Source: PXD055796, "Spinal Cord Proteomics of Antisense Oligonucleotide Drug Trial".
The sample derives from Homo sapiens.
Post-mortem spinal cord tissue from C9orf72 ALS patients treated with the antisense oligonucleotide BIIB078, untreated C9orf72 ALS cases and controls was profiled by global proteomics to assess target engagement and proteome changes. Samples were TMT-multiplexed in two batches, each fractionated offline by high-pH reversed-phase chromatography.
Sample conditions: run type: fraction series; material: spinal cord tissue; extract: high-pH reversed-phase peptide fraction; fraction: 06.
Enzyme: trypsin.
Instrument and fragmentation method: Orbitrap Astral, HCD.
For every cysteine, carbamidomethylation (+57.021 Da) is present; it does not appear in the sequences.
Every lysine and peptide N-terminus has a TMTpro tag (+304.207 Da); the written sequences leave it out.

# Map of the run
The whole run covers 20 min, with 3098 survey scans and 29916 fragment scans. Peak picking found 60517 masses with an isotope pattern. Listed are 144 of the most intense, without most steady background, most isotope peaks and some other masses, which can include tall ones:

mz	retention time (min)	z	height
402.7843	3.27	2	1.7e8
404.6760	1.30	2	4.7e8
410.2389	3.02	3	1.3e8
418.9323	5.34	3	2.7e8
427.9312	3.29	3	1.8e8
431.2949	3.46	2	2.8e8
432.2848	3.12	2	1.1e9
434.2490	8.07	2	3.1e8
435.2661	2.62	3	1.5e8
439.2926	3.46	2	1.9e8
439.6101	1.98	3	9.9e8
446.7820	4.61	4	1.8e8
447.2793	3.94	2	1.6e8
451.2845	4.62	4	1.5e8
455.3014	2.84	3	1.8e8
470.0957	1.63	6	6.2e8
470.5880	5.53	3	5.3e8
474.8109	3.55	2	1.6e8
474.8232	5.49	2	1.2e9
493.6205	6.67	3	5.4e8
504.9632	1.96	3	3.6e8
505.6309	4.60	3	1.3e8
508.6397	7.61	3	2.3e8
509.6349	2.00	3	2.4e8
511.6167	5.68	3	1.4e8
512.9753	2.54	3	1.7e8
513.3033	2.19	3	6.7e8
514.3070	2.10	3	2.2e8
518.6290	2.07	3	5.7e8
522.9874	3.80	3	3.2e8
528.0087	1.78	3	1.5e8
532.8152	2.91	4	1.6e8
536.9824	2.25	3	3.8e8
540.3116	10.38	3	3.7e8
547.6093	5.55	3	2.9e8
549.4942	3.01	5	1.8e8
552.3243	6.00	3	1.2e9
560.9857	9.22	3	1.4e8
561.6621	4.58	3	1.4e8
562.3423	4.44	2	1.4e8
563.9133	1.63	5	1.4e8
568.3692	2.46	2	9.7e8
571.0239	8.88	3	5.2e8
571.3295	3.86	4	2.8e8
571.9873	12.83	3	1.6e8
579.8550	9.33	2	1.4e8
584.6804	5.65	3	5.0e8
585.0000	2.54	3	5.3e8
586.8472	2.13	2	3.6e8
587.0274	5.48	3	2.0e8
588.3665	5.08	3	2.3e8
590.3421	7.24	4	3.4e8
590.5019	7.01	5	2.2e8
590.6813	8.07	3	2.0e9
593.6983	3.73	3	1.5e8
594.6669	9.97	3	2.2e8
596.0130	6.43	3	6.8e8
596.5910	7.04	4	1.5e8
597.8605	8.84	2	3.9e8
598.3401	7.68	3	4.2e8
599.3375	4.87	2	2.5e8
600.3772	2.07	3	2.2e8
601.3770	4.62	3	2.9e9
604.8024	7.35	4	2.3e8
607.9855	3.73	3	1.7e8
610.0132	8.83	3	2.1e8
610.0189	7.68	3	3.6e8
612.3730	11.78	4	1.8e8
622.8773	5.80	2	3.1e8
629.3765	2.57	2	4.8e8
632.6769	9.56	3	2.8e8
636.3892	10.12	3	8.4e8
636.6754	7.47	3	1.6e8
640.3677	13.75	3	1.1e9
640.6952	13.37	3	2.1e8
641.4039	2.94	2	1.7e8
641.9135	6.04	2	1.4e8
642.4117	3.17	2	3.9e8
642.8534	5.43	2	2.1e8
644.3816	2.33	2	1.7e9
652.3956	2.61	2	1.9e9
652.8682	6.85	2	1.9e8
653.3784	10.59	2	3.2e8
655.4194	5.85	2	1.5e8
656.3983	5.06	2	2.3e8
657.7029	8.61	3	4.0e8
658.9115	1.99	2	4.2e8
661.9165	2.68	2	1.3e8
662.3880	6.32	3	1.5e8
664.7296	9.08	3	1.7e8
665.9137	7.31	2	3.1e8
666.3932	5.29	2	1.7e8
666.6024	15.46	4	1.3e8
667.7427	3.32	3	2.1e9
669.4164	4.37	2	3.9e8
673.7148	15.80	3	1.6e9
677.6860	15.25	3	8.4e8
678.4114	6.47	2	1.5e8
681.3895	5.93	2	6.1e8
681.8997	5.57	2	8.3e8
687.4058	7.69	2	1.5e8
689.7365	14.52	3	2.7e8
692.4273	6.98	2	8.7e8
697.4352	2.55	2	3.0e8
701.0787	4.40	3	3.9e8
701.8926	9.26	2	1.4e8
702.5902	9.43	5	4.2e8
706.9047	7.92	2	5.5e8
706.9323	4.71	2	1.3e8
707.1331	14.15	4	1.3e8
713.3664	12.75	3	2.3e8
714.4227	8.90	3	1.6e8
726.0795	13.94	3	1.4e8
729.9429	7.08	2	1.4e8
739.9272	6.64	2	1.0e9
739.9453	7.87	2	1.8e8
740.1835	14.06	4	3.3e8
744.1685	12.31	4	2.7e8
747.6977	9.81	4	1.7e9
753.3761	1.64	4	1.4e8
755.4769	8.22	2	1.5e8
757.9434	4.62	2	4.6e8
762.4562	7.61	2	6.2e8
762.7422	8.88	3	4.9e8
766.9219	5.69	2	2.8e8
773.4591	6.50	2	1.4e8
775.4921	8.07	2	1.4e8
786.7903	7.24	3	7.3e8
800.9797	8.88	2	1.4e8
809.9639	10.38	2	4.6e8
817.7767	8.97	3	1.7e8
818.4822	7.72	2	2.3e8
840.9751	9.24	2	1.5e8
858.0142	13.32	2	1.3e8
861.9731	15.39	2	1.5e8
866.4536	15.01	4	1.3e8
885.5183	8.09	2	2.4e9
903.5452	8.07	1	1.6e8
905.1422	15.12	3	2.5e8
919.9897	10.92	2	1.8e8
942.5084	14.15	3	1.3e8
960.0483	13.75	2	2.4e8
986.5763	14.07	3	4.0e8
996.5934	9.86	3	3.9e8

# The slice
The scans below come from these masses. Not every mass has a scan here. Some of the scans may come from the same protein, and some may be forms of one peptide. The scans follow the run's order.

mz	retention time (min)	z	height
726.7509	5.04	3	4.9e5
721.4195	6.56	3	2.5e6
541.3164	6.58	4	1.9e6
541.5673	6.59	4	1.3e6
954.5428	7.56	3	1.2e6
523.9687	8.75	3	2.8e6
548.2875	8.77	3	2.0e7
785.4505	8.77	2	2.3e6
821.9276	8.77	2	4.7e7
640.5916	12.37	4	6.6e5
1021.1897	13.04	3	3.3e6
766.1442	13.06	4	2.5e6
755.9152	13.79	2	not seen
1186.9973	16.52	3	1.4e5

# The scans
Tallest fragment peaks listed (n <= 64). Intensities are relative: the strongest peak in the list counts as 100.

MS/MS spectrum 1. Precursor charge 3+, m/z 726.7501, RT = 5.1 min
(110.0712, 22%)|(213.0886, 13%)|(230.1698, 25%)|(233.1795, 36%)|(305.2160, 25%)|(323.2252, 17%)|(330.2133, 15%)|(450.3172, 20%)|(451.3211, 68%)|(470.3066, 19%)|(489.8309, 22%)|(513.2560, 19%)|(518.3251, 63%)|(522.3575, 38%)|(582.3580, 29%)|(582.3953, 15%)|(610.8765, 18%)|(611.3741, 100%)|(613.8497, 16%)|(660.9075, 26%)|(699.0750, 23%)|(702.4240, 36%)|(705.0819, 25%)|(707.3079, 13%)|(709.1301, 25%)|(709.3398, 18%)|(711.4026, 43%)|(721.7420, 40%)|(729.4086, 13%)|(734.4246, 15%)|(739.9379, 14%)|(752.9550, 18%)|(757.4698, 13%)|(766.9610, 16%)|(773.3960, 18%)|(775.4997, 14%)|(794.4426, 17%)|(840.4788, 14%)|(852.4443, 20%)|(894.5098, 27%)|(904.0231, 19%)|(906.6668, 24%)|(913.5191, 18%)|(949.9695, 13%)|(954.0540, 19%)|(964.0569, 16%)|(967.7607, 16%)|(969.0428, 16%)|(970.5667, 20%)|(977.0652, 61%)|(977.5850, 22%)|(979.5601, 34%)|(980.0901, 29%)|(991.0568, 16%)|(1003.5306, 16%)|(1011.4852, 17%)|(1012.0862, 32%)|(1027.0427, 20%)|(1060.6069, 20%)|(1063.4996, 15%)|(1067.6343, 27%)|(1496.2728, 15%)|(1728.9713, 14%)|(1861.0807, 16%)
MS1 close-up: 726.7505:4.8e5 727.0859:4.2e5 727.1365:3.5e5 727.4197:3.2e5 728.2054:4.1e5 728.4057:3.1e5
Putative peptide: KLQQDVM[Oxidation]EMK [98%]
Explained peaks: tag ion at 305.2160 | y1 at 451.3211 | b3 2+ at 489.8309 | y2 at 582.3580 | b5 2+ at 611.3741 | b6 2+ at 660.9075 | y3 at 711.4026 | b7 2+ at 734.4246 | y4-CH4SO at 794.4426

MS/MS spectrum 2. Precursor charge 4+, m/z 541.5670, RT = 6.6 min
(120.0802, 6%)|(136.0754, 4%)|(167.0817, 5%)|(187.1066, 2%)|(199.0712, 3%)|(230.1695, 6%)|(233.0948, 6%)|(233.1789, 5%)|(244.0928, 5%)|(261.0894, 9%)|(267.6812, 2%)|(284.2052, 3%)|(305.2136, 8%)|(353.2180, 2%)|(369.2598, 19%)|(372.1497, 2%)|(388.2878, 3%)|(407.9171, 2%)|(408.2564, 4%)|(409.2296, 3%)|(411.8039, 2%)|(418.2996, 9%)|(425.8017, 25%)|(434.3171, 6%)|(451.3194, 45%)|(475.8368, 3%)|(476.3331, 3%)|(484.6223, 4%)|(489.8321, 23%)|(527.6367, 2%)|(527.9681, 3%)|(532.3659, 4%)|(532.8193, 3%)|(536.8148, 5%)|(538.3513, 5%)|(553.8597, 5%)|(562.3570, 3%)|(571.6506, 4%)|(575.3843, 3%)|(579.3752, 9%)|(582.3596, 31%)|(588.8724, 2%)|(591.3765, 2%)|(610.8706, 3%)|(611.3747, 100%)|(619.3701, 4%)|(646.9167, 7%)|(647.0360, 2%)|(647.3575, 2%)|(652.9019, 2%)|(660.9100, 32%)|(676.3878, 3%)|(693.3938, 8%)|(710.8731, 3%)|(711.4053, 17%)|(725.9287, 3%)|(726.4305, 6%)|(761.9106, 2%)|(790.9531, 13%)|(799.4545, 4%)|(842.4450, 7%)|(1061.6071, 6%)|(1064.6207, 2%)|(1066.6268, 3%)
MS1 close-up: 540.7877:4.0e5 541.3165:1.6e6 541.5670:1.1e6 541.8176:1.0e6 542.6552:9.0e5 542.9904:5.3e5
Putative peptide: KLQQDVMEMK isolated at M+1 [99%]
Explained peaks: int. ME-CO at 233.0948 | int. QD at 244.0928 | int. ME at 261.0894 | tag ion at 305.2136 | b1 2+ at 369.2598 | int. QQD at 372.1497 | b2 2+ at 425.8017 | y1 at 451.3194 | b3 2+ at 489.8321 | prec-H2O 4+ at 536.8148 | b4 2+ at 553.8597 | y2 at 582.3596 | b5 2+ at 611.3747 | b6 2+ at 660.9100 | y3-H2O at 693.3938 | y3 at 711.4053 | b7 2+ at 726.4305 | b8 2+ at 790.9531 | y4 at 842.4450

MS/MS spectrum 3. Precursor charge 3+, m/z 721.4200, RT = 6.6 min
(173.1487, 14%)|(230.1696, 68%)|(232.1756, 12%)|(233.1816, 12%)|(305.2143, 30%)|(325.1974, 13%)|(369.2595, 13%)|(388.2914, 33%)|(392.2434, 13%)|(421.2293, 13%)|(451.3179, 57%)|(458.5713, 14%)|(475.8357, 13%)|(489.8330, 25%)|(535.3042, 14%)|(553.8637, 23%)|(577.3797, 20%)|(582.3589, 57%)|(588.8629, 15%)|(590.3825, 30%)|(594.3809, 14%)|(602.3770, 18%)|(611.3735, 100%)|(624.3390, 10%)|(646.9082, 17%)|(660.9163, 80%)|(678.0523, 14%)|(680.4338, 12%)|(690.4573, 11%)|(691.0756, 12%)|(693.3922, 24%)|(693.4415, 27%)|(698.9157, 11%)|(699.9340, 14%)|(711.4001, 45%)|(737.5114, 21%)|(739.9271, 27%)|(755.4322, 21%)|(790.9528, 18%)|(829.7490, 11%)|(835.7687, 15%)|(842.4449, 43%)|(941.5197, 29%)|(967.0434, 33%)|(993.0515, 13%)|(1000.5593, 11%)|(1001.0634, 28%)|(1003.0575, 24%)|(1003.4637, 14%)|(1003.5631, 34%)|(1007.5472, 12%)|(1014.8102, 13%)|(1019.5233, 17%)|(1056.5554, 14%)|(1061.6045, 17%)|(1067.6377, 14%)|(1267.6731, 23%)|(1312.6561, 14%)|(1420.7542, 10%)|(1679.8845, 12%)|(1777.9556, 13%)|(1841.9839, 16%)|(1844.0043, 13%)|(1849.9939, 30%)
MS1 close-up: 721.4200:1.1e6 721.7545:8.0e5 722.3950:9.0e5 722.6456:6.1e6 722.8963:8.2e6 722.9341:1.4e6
Relative to scan 1, the neutral mass is about 15.99 Da lighter. Shared peaks include scan 1's b3 2+, b5 2+, b6 2+, y1, y2 and y3.
Putative peptide: KLQQDVMEMK [99%]
Explained peaks: tag ion at 305.2143 | b1 2+ at 369.2595 | y1 at 451.3179 | b3 2+ at 489.8330 | b4 2+ at 553.8637 | y2 at 582.3589 | b5-H2O 2+ at 602.3770 | b5 2+ at 611.3735 | b6 2+ at 660.9163 | y3-H2O at 693.3922 | y3 at 711.4001 | b1 at 737.5114 | b8 2+ at 790.9528 | y4 at 842.4449 | y5 at 941.5197 | y6 at 1056.5554 | y8 at 1312.6561

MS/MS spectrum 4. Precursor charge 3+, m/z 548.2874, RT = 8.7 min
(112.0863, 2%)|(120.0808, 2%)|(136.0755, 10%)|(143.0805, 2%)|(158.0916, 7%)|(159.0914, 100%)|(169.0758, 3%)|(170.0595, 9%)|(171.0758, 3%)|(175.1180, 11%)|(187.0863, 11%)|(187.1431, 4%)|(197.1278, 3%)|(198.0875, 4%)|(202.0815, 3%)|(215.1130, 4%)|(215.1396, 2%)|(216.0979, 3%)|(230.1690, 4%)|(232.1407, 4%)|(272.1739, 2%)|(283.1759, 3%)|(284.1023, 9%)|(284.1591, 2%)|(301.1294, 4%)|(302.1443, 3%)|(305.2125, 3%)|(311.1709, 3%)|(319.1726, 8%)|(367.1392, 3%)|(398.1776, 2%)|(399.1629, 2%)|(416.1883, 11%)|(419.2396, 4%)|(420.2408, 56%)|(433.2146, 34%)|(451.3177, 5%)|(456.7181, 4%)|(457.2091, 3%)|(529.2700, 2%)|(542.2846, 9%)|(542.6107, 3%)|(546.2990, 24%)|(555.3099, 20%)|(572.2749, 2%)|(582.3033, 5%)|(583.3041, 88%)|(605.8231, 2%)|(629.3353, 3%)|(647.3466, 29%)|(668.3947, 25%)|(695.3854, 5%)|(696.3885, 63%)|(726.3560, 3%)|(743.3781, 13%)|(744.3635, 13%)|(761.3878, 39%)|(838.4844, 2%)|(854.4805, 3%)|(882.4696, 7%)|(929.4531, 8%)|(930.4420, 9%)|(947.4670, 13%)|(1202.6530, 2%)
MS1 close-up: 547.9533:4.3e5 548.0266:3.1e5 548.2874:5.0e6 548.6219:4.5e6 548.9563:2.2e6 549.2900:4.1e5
Putative peptide: DYIWNTLNSGR [99%]
Explained peaks: imm R-NH3 at 112.0863 | imm Y at 136.0755 | y1-NH3 at 158.0916 | imm W at 159.0914 | y1 at 175.1180 | int. TL-CO at 187.1431 | int. TL-H2O at 197.1278 | int. NT-H2O at 198.0875 | int. NS at 202.0815 | y2-NH3 at 215.1130 | int. TL at 215.1396 | int. NT at 216.0979 | y2 at 232.1407 | int. WN at 301.1294 | y3-NH3 at 302.1443 | tag ion at 305.2125 | y3 at 319.1726 | y4-NH3 at 416.1883 | b1 at 420.2408 | y4 at 433.2146 | y5-NH3 at 529.2700 | prec-H2O 3+ at 542.2846 | prec-NH3 3+ at 542.6107 | y5 at 546.2990 | a2 at 555.3099 | b2 at 583.3041 | y6-H2O at 629.3353 | y6 at 647.3466 | a3 at 668.3947 | b3 at 696.3885 | y7-H2O at 743.3781 | y7-NH3 at 744.3635 | y7 at 761.3878 | b4 at 882.4696 | y8-H2O at 929.4531 | y8-NH3 at 930.4420 | y8 at 947.4670

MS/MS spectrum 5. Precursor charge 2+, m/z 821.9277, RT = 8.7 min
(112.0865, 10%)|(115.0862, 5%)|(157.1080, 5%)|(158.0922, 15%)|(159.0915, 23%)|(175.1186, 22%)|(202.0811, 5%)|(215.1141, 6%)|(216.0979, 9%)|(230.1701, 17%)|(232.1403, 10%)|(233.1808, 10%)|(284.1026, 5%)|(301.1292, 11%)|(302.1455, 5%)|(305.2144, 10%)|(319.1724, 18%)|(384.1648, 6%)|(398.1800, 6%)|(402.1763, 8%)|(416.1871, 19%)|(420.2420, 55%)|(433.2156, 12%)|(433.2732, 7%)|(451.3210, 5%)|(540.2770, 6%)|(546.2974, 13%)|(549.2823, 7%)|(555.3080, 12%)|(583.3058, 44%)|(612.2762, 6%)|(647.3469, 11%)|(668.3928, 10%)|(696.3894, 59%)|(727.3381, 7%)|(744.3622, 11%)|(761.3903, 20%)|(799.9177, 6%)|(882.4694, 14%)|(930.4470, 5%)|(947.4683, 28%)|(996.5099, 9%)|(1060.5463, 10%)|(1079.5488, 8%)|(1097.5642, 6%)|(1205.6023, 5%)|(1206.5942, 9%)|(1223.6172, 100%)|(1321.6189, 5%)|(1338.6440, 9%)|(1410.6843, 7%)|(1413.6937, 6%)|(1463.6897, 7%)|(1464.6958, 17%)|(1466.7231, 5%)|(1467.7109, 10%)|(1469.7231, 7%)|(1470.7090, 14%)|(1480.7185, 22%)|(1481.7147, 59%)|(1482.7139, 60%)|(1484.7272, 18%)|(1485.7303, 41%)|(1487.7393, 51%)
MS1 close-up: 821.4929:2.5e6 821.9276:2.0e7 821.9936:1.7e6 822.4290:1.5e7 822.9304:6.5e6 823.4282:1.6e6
The same neutral mass as scan 4, in a different charge state and at about the same time. Recurring here: scan 4's y1, y2, y3, y4, y5, y6, y7 and y8.
Putative peptide: DYIWNTLNSGR [99%]
Explained peaks: imm R-NH3 at 112.0865 | y1-H2O at 157.1080 | y1-NH3 at 158.0922 | imm W at 159.0915 | y1 at 175.1186 | int. NS at 202.0811 | y2-NH3 at 215.1141 | int. NT at 216.0979 | y2 at 232.1403 | int. WN at 301.1292 | y3-NH3 at 302.1455 | tag ion at 305.2144 | y3 at 319.1724 | int. WNT-H2O at 384.1648 | int. WNT at 402.1763 | y4-NH3 at 416.1871 | b1 at 420.2420 | y4 at 433.2156 | y5 at 546.2974 | a2 at 555.3080 | b2 at 583.3058 | y6 at 647.3469 | a3 at 668.3928 | b3 at 696.3894 | y7-NH3 at 744.3622 | y7 at 761.3903 | b4 at 882.4694 | y8-NH3 at 930.4470 | y8 at 947.4683 | b5 at 996.5099 | y9 at 1060.5463 | b6-H2O at 1079.5488 | b6 at 1097.5642 | y10-H2O at 1205.6023 | y10-NH3 at 1206.5942 | y10 at 1223.6172

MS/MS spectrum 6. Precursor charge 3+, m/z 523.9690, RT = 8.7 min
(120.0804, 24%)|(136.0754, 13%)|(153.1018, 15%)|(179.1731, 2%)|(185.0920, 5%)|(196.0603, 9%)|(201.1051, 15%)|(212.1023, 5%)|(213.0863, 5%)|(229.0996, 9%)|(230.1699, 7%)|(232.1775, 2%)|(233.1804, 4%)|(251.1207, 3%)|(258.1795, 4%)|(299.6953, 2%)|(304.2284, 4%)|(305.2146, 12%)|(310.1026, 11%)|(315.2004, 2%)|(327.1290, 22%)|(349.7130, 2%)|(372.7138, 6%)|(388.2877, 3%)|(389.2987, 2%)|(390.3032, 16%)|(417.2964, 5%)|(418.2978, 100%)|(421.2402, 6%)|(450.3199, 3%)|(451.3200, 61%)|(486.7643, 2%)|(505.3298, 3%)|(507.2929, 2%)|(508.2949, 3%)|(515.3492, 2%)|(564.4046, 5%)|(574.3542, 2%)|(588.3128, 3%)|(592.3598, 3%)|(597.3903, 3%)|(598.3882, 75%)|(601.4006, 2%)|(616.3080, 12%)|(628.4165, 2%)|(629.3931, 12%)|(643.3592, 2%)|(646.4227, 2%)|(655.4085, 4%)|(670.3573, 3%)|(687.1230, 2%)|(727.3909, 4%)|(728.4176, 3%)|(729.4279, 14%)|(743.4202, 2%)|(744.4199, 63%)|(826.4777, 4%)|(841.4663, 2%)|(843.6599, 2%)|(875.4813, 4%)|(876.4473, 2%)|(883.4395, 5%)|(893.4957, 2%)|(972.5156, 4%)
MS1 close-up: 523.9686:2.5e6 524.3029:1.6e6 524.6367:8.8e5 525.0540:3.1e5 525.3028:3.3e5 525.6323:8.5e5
Putative peptide: LPNDPMFK [99%]
Explained peaks: imm F at 120.0804 | int. DP-CO at 185.0920 | int. PM-CO at 201.1051 | int. PN at 212.1023 | int. DP at 213.0863 | int. PM at 229.0996 | y2 2+ at 299.6953 | tag ion at 305.2146 | int. PND at 327.1290 | a1 at 390.3032 | b1 at 418.2978 | y1 at 451.3200 | b2 at 515.3492 | y2 at 598.3882 | a3 at 601.4006 | b3 at 629.3931 | b4-NH3 at 727.3909 | y3 at 729.4279 | b4 at 744.4199 | y4 at 826.4777 | b5 at 841.4663 | b6 at 972.5156

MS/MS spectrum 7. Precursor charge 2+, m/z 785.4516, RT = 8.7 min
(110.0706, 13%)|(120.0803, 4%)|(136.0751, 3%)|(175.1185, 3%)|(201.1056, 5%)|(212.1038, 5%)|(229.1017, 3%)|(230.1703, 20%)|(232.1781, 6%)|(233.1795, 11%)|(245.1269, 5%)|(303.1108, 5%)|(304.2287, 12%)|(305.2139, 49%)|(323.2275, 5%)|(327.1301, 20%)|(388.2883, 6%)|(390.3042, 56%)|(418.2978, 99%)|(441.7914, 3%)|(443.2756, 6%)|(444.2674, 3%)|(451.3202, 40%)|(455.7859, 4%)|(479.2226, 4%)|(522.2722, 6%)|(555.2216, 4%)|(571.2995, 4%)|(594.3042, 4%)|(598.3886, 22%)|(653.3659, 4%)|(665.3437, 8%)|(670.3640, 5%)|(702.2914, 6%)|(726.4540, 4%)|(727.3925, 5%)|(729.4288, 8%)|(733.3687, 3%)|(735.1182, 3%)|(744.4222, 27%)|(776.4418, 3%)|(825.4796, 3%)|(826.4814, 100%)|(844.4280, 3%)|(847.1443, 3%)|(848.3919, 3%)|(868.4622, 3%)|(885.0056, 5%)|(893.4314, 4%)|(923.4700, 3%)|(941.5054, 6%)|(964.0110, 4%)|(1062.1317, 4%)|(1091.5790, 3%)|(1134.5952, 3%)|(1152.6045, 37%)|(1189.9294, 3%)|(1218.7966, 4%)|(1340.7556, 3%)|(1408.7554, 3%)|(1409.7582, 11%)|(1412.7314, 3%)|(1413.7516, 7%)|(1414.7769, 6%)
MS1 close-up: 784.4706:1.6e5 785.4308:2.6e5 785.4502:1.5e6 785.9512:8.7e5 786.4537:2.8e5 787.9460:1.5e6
Same neutral mass as scan 6, at another charge and at about the same time. The peaks in common include scan 6's b1, b4, y1, y2, y3 and y4.
Putative peptide: LPNDPMFK [99%]
Explained peaks: imm F at 120.0803 | int. PM-CO at 201.1056 | int. PN at 212.1038 | int. PM at 229.1017 | tag ion at 305.2139 | int. PND at 327.1301 | a1 at 390.3042 | b1 at 418.2978 | y1 at 451.3202 | int. PNDPM at 555.2216 | y2 at 598.3886 | int. PNDPMF at 702.2914 | b4-NH3 at 727.3925 | y3 at 729.4288 | b4 at 744.4222 | prec-H2O 2+ at 776.4418 | y4 at 826.4814 | y5 at 941.5054 | y7-H2O at 1134.5952 | y7 at 1152.6045

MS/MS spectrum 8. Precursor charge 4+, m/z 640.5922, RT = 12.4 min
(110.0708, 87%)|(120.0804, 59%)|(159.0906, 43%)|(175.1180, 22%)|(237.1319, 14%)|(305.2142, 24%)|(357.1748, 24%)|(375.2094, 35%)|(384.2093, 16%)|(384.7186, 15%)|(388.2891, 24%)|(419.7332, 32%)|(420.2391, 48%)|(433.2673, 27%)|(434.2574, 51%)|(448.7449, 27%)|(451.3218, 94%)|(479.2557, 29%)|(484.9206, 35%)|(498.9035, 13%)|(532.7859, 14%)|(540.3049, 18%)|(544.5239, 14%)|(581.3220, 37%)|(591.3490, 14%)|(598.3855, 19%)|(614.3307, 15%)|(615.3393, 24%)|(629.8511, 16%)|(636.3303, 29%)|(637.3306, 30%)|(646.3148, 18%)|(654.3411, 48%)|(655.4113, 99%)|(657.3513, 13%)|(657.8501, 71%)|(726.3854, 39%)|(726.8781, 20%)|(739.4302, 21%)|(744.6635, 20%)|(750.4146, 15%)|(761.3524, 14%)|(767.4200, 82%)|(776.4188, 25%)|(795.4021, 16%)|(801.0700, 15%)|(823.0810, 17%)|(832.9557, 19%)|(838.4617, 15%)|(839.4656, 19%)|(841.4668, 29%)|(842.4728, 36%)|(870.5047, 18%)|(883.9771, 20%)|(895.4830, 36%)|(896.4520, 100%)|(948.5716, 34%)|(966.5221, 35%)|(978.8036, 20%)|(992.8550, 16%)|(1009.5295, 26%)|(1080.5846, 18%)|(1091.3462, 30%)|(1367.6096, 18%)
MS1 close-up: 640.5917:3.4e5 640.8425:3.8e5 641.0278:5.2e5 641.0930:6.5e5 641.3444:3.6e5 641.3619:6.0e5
Putative peptide: EFWEIVHSFTDEQKR [99%]
Explained peaks: imm H at 110.0708 | imm F at 120.0804 | imm W at 159.0906 | y1 at 175.1180 | tag ion at 305.2142 | b1 at 434.2574 | b2 at 581.3220 | y7 2+ at 614.3307 | prec-NH3 4+ at 636.3303 | y8 2+ at 657.8501 | y9 2+ at 726.3854 | b3 at 767.4200 | b4 at 896.4520 | b5 at 1009.5295 | y6 at 1080.5846

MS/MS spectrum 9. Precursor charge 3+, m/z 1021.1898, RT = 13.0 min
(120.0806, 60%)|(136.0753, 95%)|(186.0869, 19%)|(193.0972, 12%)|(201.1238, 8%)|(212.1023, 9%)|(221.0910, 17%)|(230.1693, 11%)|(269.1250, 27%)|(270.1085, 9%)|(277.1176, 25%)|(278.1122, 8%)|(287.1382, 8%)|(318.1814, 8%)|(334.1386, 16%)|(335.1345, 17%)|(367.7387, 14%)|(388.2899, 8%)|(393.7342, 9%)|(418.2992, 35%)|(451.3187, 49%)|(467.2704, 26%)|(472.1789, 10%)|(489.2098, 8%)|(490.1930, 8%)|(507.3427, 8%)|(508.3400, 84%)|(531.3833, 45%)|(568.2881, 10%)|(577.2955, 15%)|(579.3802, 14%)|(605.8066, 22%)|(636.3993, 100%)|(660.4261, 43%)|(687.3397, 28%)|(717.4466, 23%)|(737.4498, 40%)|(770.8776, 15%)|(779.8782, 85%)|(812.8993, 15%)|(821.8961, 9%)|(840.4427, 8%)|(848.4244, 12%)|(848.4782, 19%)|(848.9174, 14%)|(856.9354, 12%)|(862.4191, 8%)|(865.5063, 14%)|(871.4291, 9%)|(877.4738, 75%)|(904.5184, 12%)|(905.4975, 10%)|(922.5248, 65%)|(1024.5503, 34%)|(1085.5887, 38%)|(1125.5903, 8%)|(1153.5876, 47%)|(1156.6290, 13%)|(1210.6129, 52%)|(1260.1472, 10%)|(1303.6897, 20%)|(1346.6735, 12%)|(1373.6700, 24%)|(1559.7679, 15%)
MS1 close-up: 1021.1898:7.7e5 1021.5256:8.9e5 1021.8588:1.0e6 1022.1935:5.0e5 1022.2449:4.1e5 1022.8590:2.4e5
Putative peptide: LIEGCFEGYNATVFAYGQTGAGK [99%]
Explained peaks: imm F at 120.0806 | imm Y at 136.0753 | int. NA at 186.0869 | int. GY-CO at 193.0972 | int. TV at 201.1238 | int. GY at 221.0910 | int. FE at 277.1176 | int. YN at 278.1122 | int. VFA at 318.1814 | int. FEG at 334.1386 | int. GYN at 335.1345 | b1 at 418.2992 | y1 at 451.3187 | y2 at 508.3400 | b2 at 531.3833 | y3 at 579.3802 | y4 at 636.3993 | b3 at 660.4261 | b4 at 717.4466 | y5 at 737.4498 | y6-NH3 at 848.4782 | y6 at 865.5063 | b5 at 877.4738 | y7-H2O at 904.5184 | y7-NH3 at 905.4975 | y7 at 922.5248 | b6 at 1024.5503 | y8 at 1085.5887 | a7 at 1125.5903 | b7 at 1153.5876 | y9 at 1156.6290 | b8 at 1210.6129 | y10 at 1303.6897 | b9 at 1373.6700

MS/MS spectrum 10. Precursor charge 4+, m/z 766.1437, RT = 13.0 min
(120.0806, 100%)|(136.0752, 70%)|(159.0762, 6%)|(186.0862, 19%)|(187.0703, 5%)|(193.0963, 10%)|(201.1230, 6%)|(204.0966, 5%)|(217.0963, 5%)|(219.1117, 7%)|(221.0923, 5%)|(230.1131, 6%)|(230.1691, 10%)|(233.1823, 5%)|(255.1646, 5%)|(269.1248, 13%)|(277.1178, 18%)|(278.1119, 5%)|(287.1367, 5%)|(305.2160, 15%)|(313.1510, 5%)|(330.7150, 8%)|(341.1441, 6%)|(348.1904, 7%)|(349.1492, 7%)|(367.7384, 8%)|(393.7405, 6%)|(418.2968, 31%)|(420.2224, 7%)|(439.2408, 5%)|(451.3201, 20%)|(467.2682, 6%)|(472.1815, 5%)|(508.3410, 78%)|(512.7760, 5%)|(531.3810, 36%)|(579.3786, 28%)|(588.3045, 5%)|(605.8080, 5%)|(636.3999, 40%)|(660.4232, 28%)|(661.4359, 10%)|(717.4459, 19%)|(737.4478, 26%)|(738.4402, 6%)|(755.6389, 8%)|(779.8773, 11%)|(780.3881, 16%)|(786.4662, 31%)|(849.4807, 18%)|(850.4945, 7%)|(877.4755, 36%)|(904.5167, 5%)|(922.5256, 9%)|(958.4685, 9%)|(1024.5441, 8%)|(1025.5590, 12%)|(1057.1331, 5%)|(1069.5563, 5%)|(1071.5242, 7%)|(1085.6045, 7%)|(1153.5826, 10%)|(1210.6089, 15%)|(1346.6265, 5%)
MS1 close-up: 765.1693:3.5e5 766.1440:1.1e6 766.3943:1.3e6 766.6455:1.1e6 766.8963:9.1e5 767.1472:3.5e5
The same neutral mass as scan 9, at another charge and at about the same time. The peaks in common include scan 9's b7, b8, y1, y2, y3, y4, y5 and y7.
Putative peptide: LIEGCFEGYNATVFAYGQTGAGK [99%]
Explained peaks: imm F at 120.0806 | imm Y at 136.0752 | int. TG at 159.0762 | int. NA at 186.0862 | int. EG at 187.0703 | int. GY-CO at 193.0963 | int. TV at 201.1230 | int. FA at 219.1117 | int. GY at 221.0923 | int. QT at 230.1131 | int. NAT-H2O at 269.1248 | int. FE at 277.1178 | int. YN at 278.1119 | int. NAT at 287.1367 | tag ion at 305.2160 | int. TVF at 348.1904 | int. YNA at 349.1492 | b1 at 418.2968 | y1 at 451.3201 | y2 at 508.3410 | b2 at 531.3810 | y3 at 579.3786 | y4 at 636.3999 | b3 at 660.4232 | b4 at 717.4459 | y5 at 737.4478 | a5 at 849.4807 | b5 at 877.4755 | y7-H2O at 904.5167 | y7 at 922.5256 | b6 at 1024.5441 | b7 at 1153.5826 | b8 at 1210.6089

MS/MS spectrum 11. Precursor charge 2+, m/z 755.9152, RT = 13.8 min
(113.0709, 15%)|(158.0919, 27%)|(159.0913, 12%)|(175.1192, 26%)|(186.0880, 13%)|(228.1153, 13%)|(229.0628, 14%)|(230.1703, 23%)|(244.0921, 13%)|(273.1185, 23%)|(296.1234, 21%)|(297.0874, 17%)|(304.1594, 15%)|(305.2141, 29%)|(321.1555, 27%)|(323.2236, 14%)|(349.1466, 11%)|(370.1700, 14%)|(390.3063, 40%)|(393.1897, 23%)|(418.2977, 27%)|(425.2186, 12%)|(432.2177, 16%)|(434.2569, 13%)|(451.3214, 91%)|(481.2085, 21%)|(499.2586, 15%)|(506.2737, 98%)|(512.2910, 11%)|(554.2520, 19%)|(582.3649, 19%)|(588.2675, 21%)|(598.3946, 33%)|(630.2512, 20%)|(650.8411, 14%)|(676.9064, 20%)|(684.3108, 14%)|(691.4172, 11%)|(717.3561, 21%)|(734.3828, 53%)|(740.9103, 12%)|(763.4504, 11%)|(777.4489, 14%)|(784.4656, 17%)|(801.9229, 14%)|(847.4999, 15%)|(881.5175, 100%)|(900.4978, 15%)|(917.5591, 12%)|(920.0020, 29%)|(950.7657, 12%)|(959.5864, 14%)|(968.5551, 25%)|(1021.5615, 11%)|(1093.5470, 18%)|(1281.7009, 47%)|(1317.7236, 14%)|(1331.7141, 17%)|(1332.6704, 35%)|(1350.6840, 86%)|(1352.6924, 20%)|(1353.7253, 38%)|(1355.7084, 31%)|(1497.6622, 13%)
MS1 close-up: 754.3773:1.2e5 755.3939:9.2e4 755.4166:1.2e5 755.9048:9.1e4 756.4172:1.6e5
Putative peptide: LLMDLDISMR [70%]
Explained peaks: y1-NH3 at 158.0919 | y1 at 175.1192 | tag ion at 305.2141 | a1 at 390.3063 | y3 at 393.1897 | b1 at 418.2977 | y7 2+ at 425.2186 | y4 at 506.2737 | y6-NH3 at 717.3561 | y6 at 734.3828 | b4 at 777.4489 | y9 at 1093.5470

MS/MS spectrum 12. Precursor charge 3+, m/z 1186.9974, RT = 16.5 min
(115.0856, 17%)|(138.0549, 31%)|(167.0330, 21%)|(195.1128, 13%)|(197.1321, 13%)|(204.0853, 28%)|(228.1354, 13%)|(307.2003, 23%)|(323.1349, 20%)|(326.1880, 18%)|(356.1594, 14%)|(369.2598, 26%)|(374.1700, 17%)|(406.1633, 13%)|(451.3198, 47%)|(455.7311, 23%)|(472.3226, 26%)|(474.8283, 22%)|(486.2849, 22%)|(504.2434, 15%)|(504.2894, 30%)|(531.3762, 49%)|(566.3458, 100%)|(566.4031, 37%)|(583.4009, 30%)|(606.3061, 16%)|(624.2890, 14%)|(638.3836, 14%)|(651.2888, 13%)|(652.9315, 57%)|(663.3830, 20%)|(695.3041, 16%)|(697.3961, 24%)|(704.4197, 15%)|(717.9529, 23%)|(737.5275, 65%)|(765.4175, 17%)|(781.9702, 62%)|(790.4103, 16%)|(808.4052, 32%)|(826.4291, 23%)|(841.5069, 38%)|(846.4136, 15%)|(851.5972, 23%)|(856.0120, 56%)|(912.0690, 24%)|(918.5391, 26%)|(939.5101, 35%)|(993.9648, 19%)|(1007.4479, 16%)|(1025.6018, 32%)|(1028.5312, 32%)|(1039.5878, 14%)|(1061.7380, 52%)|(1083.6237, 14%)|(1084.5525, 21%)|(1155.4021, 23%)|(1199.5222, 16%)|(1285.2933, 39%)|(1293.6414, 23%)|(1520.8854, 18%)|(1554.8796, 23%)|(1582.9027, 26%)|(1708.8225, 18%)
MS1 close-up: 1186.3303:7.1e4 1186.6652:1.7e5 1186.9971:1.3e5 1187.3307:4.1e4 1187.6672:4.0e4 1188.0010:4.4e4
Putative peptide: KPLIPFEEFINEPLNEVLEMDK isolated at M+2 [90%]
Explained peaks: int. PFE-H2O at 356.1594 | b1 2+ at 369.2598 | int. PFE at 374.1700 | int. FEE at 406.1633 | y1 at 451.3198 | int. EFIN at 504.2434 | y2 at 566.3458 | b6 2+ at 652.9315 | y3 at 697.3961 | b1 at 737.5275 | b8 2+ at 781.9702 | y4-H2O at 808.4052 | y4 at 826.4291 | b10 2+ at 912.0690 | y5 at 939.5101

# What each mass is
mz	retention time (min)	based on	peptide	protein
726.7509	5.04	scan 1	KLQQDVM[Oxidation]EMK	KIF21A
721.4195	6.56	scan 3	KLQQDVMEMK	KIF21A
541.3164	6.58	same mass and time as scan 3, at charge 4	KLQQDVMEMK	KIF21A
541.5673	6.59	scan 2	KLQQDVMEMK isolated at M+1	KIF21A
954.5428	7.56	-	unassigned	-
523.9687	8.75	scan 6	LPNDPMFK	CS
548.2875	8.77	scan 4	DYIWNTLNSGR	CS
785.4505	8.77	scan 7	LPNDPMFK	CS
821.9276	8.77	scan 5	DYIWNTLNSGR	CS
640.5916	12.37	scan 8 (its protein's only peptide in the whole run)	EFWEIVHSFTDEQKR	UBE3A (rests on one peptide)
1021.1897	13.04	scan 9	LIEGCFEGYNATVFAYGQTGAGK	KIF21A
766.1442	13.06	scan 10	LIEGCFEGYNATVFAYGQTGAGK	KIF21A
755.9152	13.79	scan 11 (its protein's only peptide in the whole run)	LLMDLDISMR (uncertain)	MAP2K6, if the peptide is right (rests on one peptide)
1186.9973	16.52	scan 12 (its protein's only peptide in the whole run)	KPLIPFEEFINEPLNEVLEMDK isolated at M+2	UBE3A (rests on one peptide)

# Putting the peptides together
- Scans 1, 2, 3, 9 and 10: 2 peptides of Kinesin-like protein KIF21A (KIF21A, Q7Z4S6). These scans cover residues 72-94 and 758-767 of its 1674 residues.
- Scans 4, 5, 6 and 7: 2 peptides of Citrate synthase, mitochondrial (CS, O75390). These scans cover residues 330-340 and 368-375 of its 466 residues.
- Scans 8 and 12: 2 peptides of Ubiquitin-protein ligase E3A (UBE3A, Q05086). These scans cover residues 441-462 and 789-803 of its 875 residues.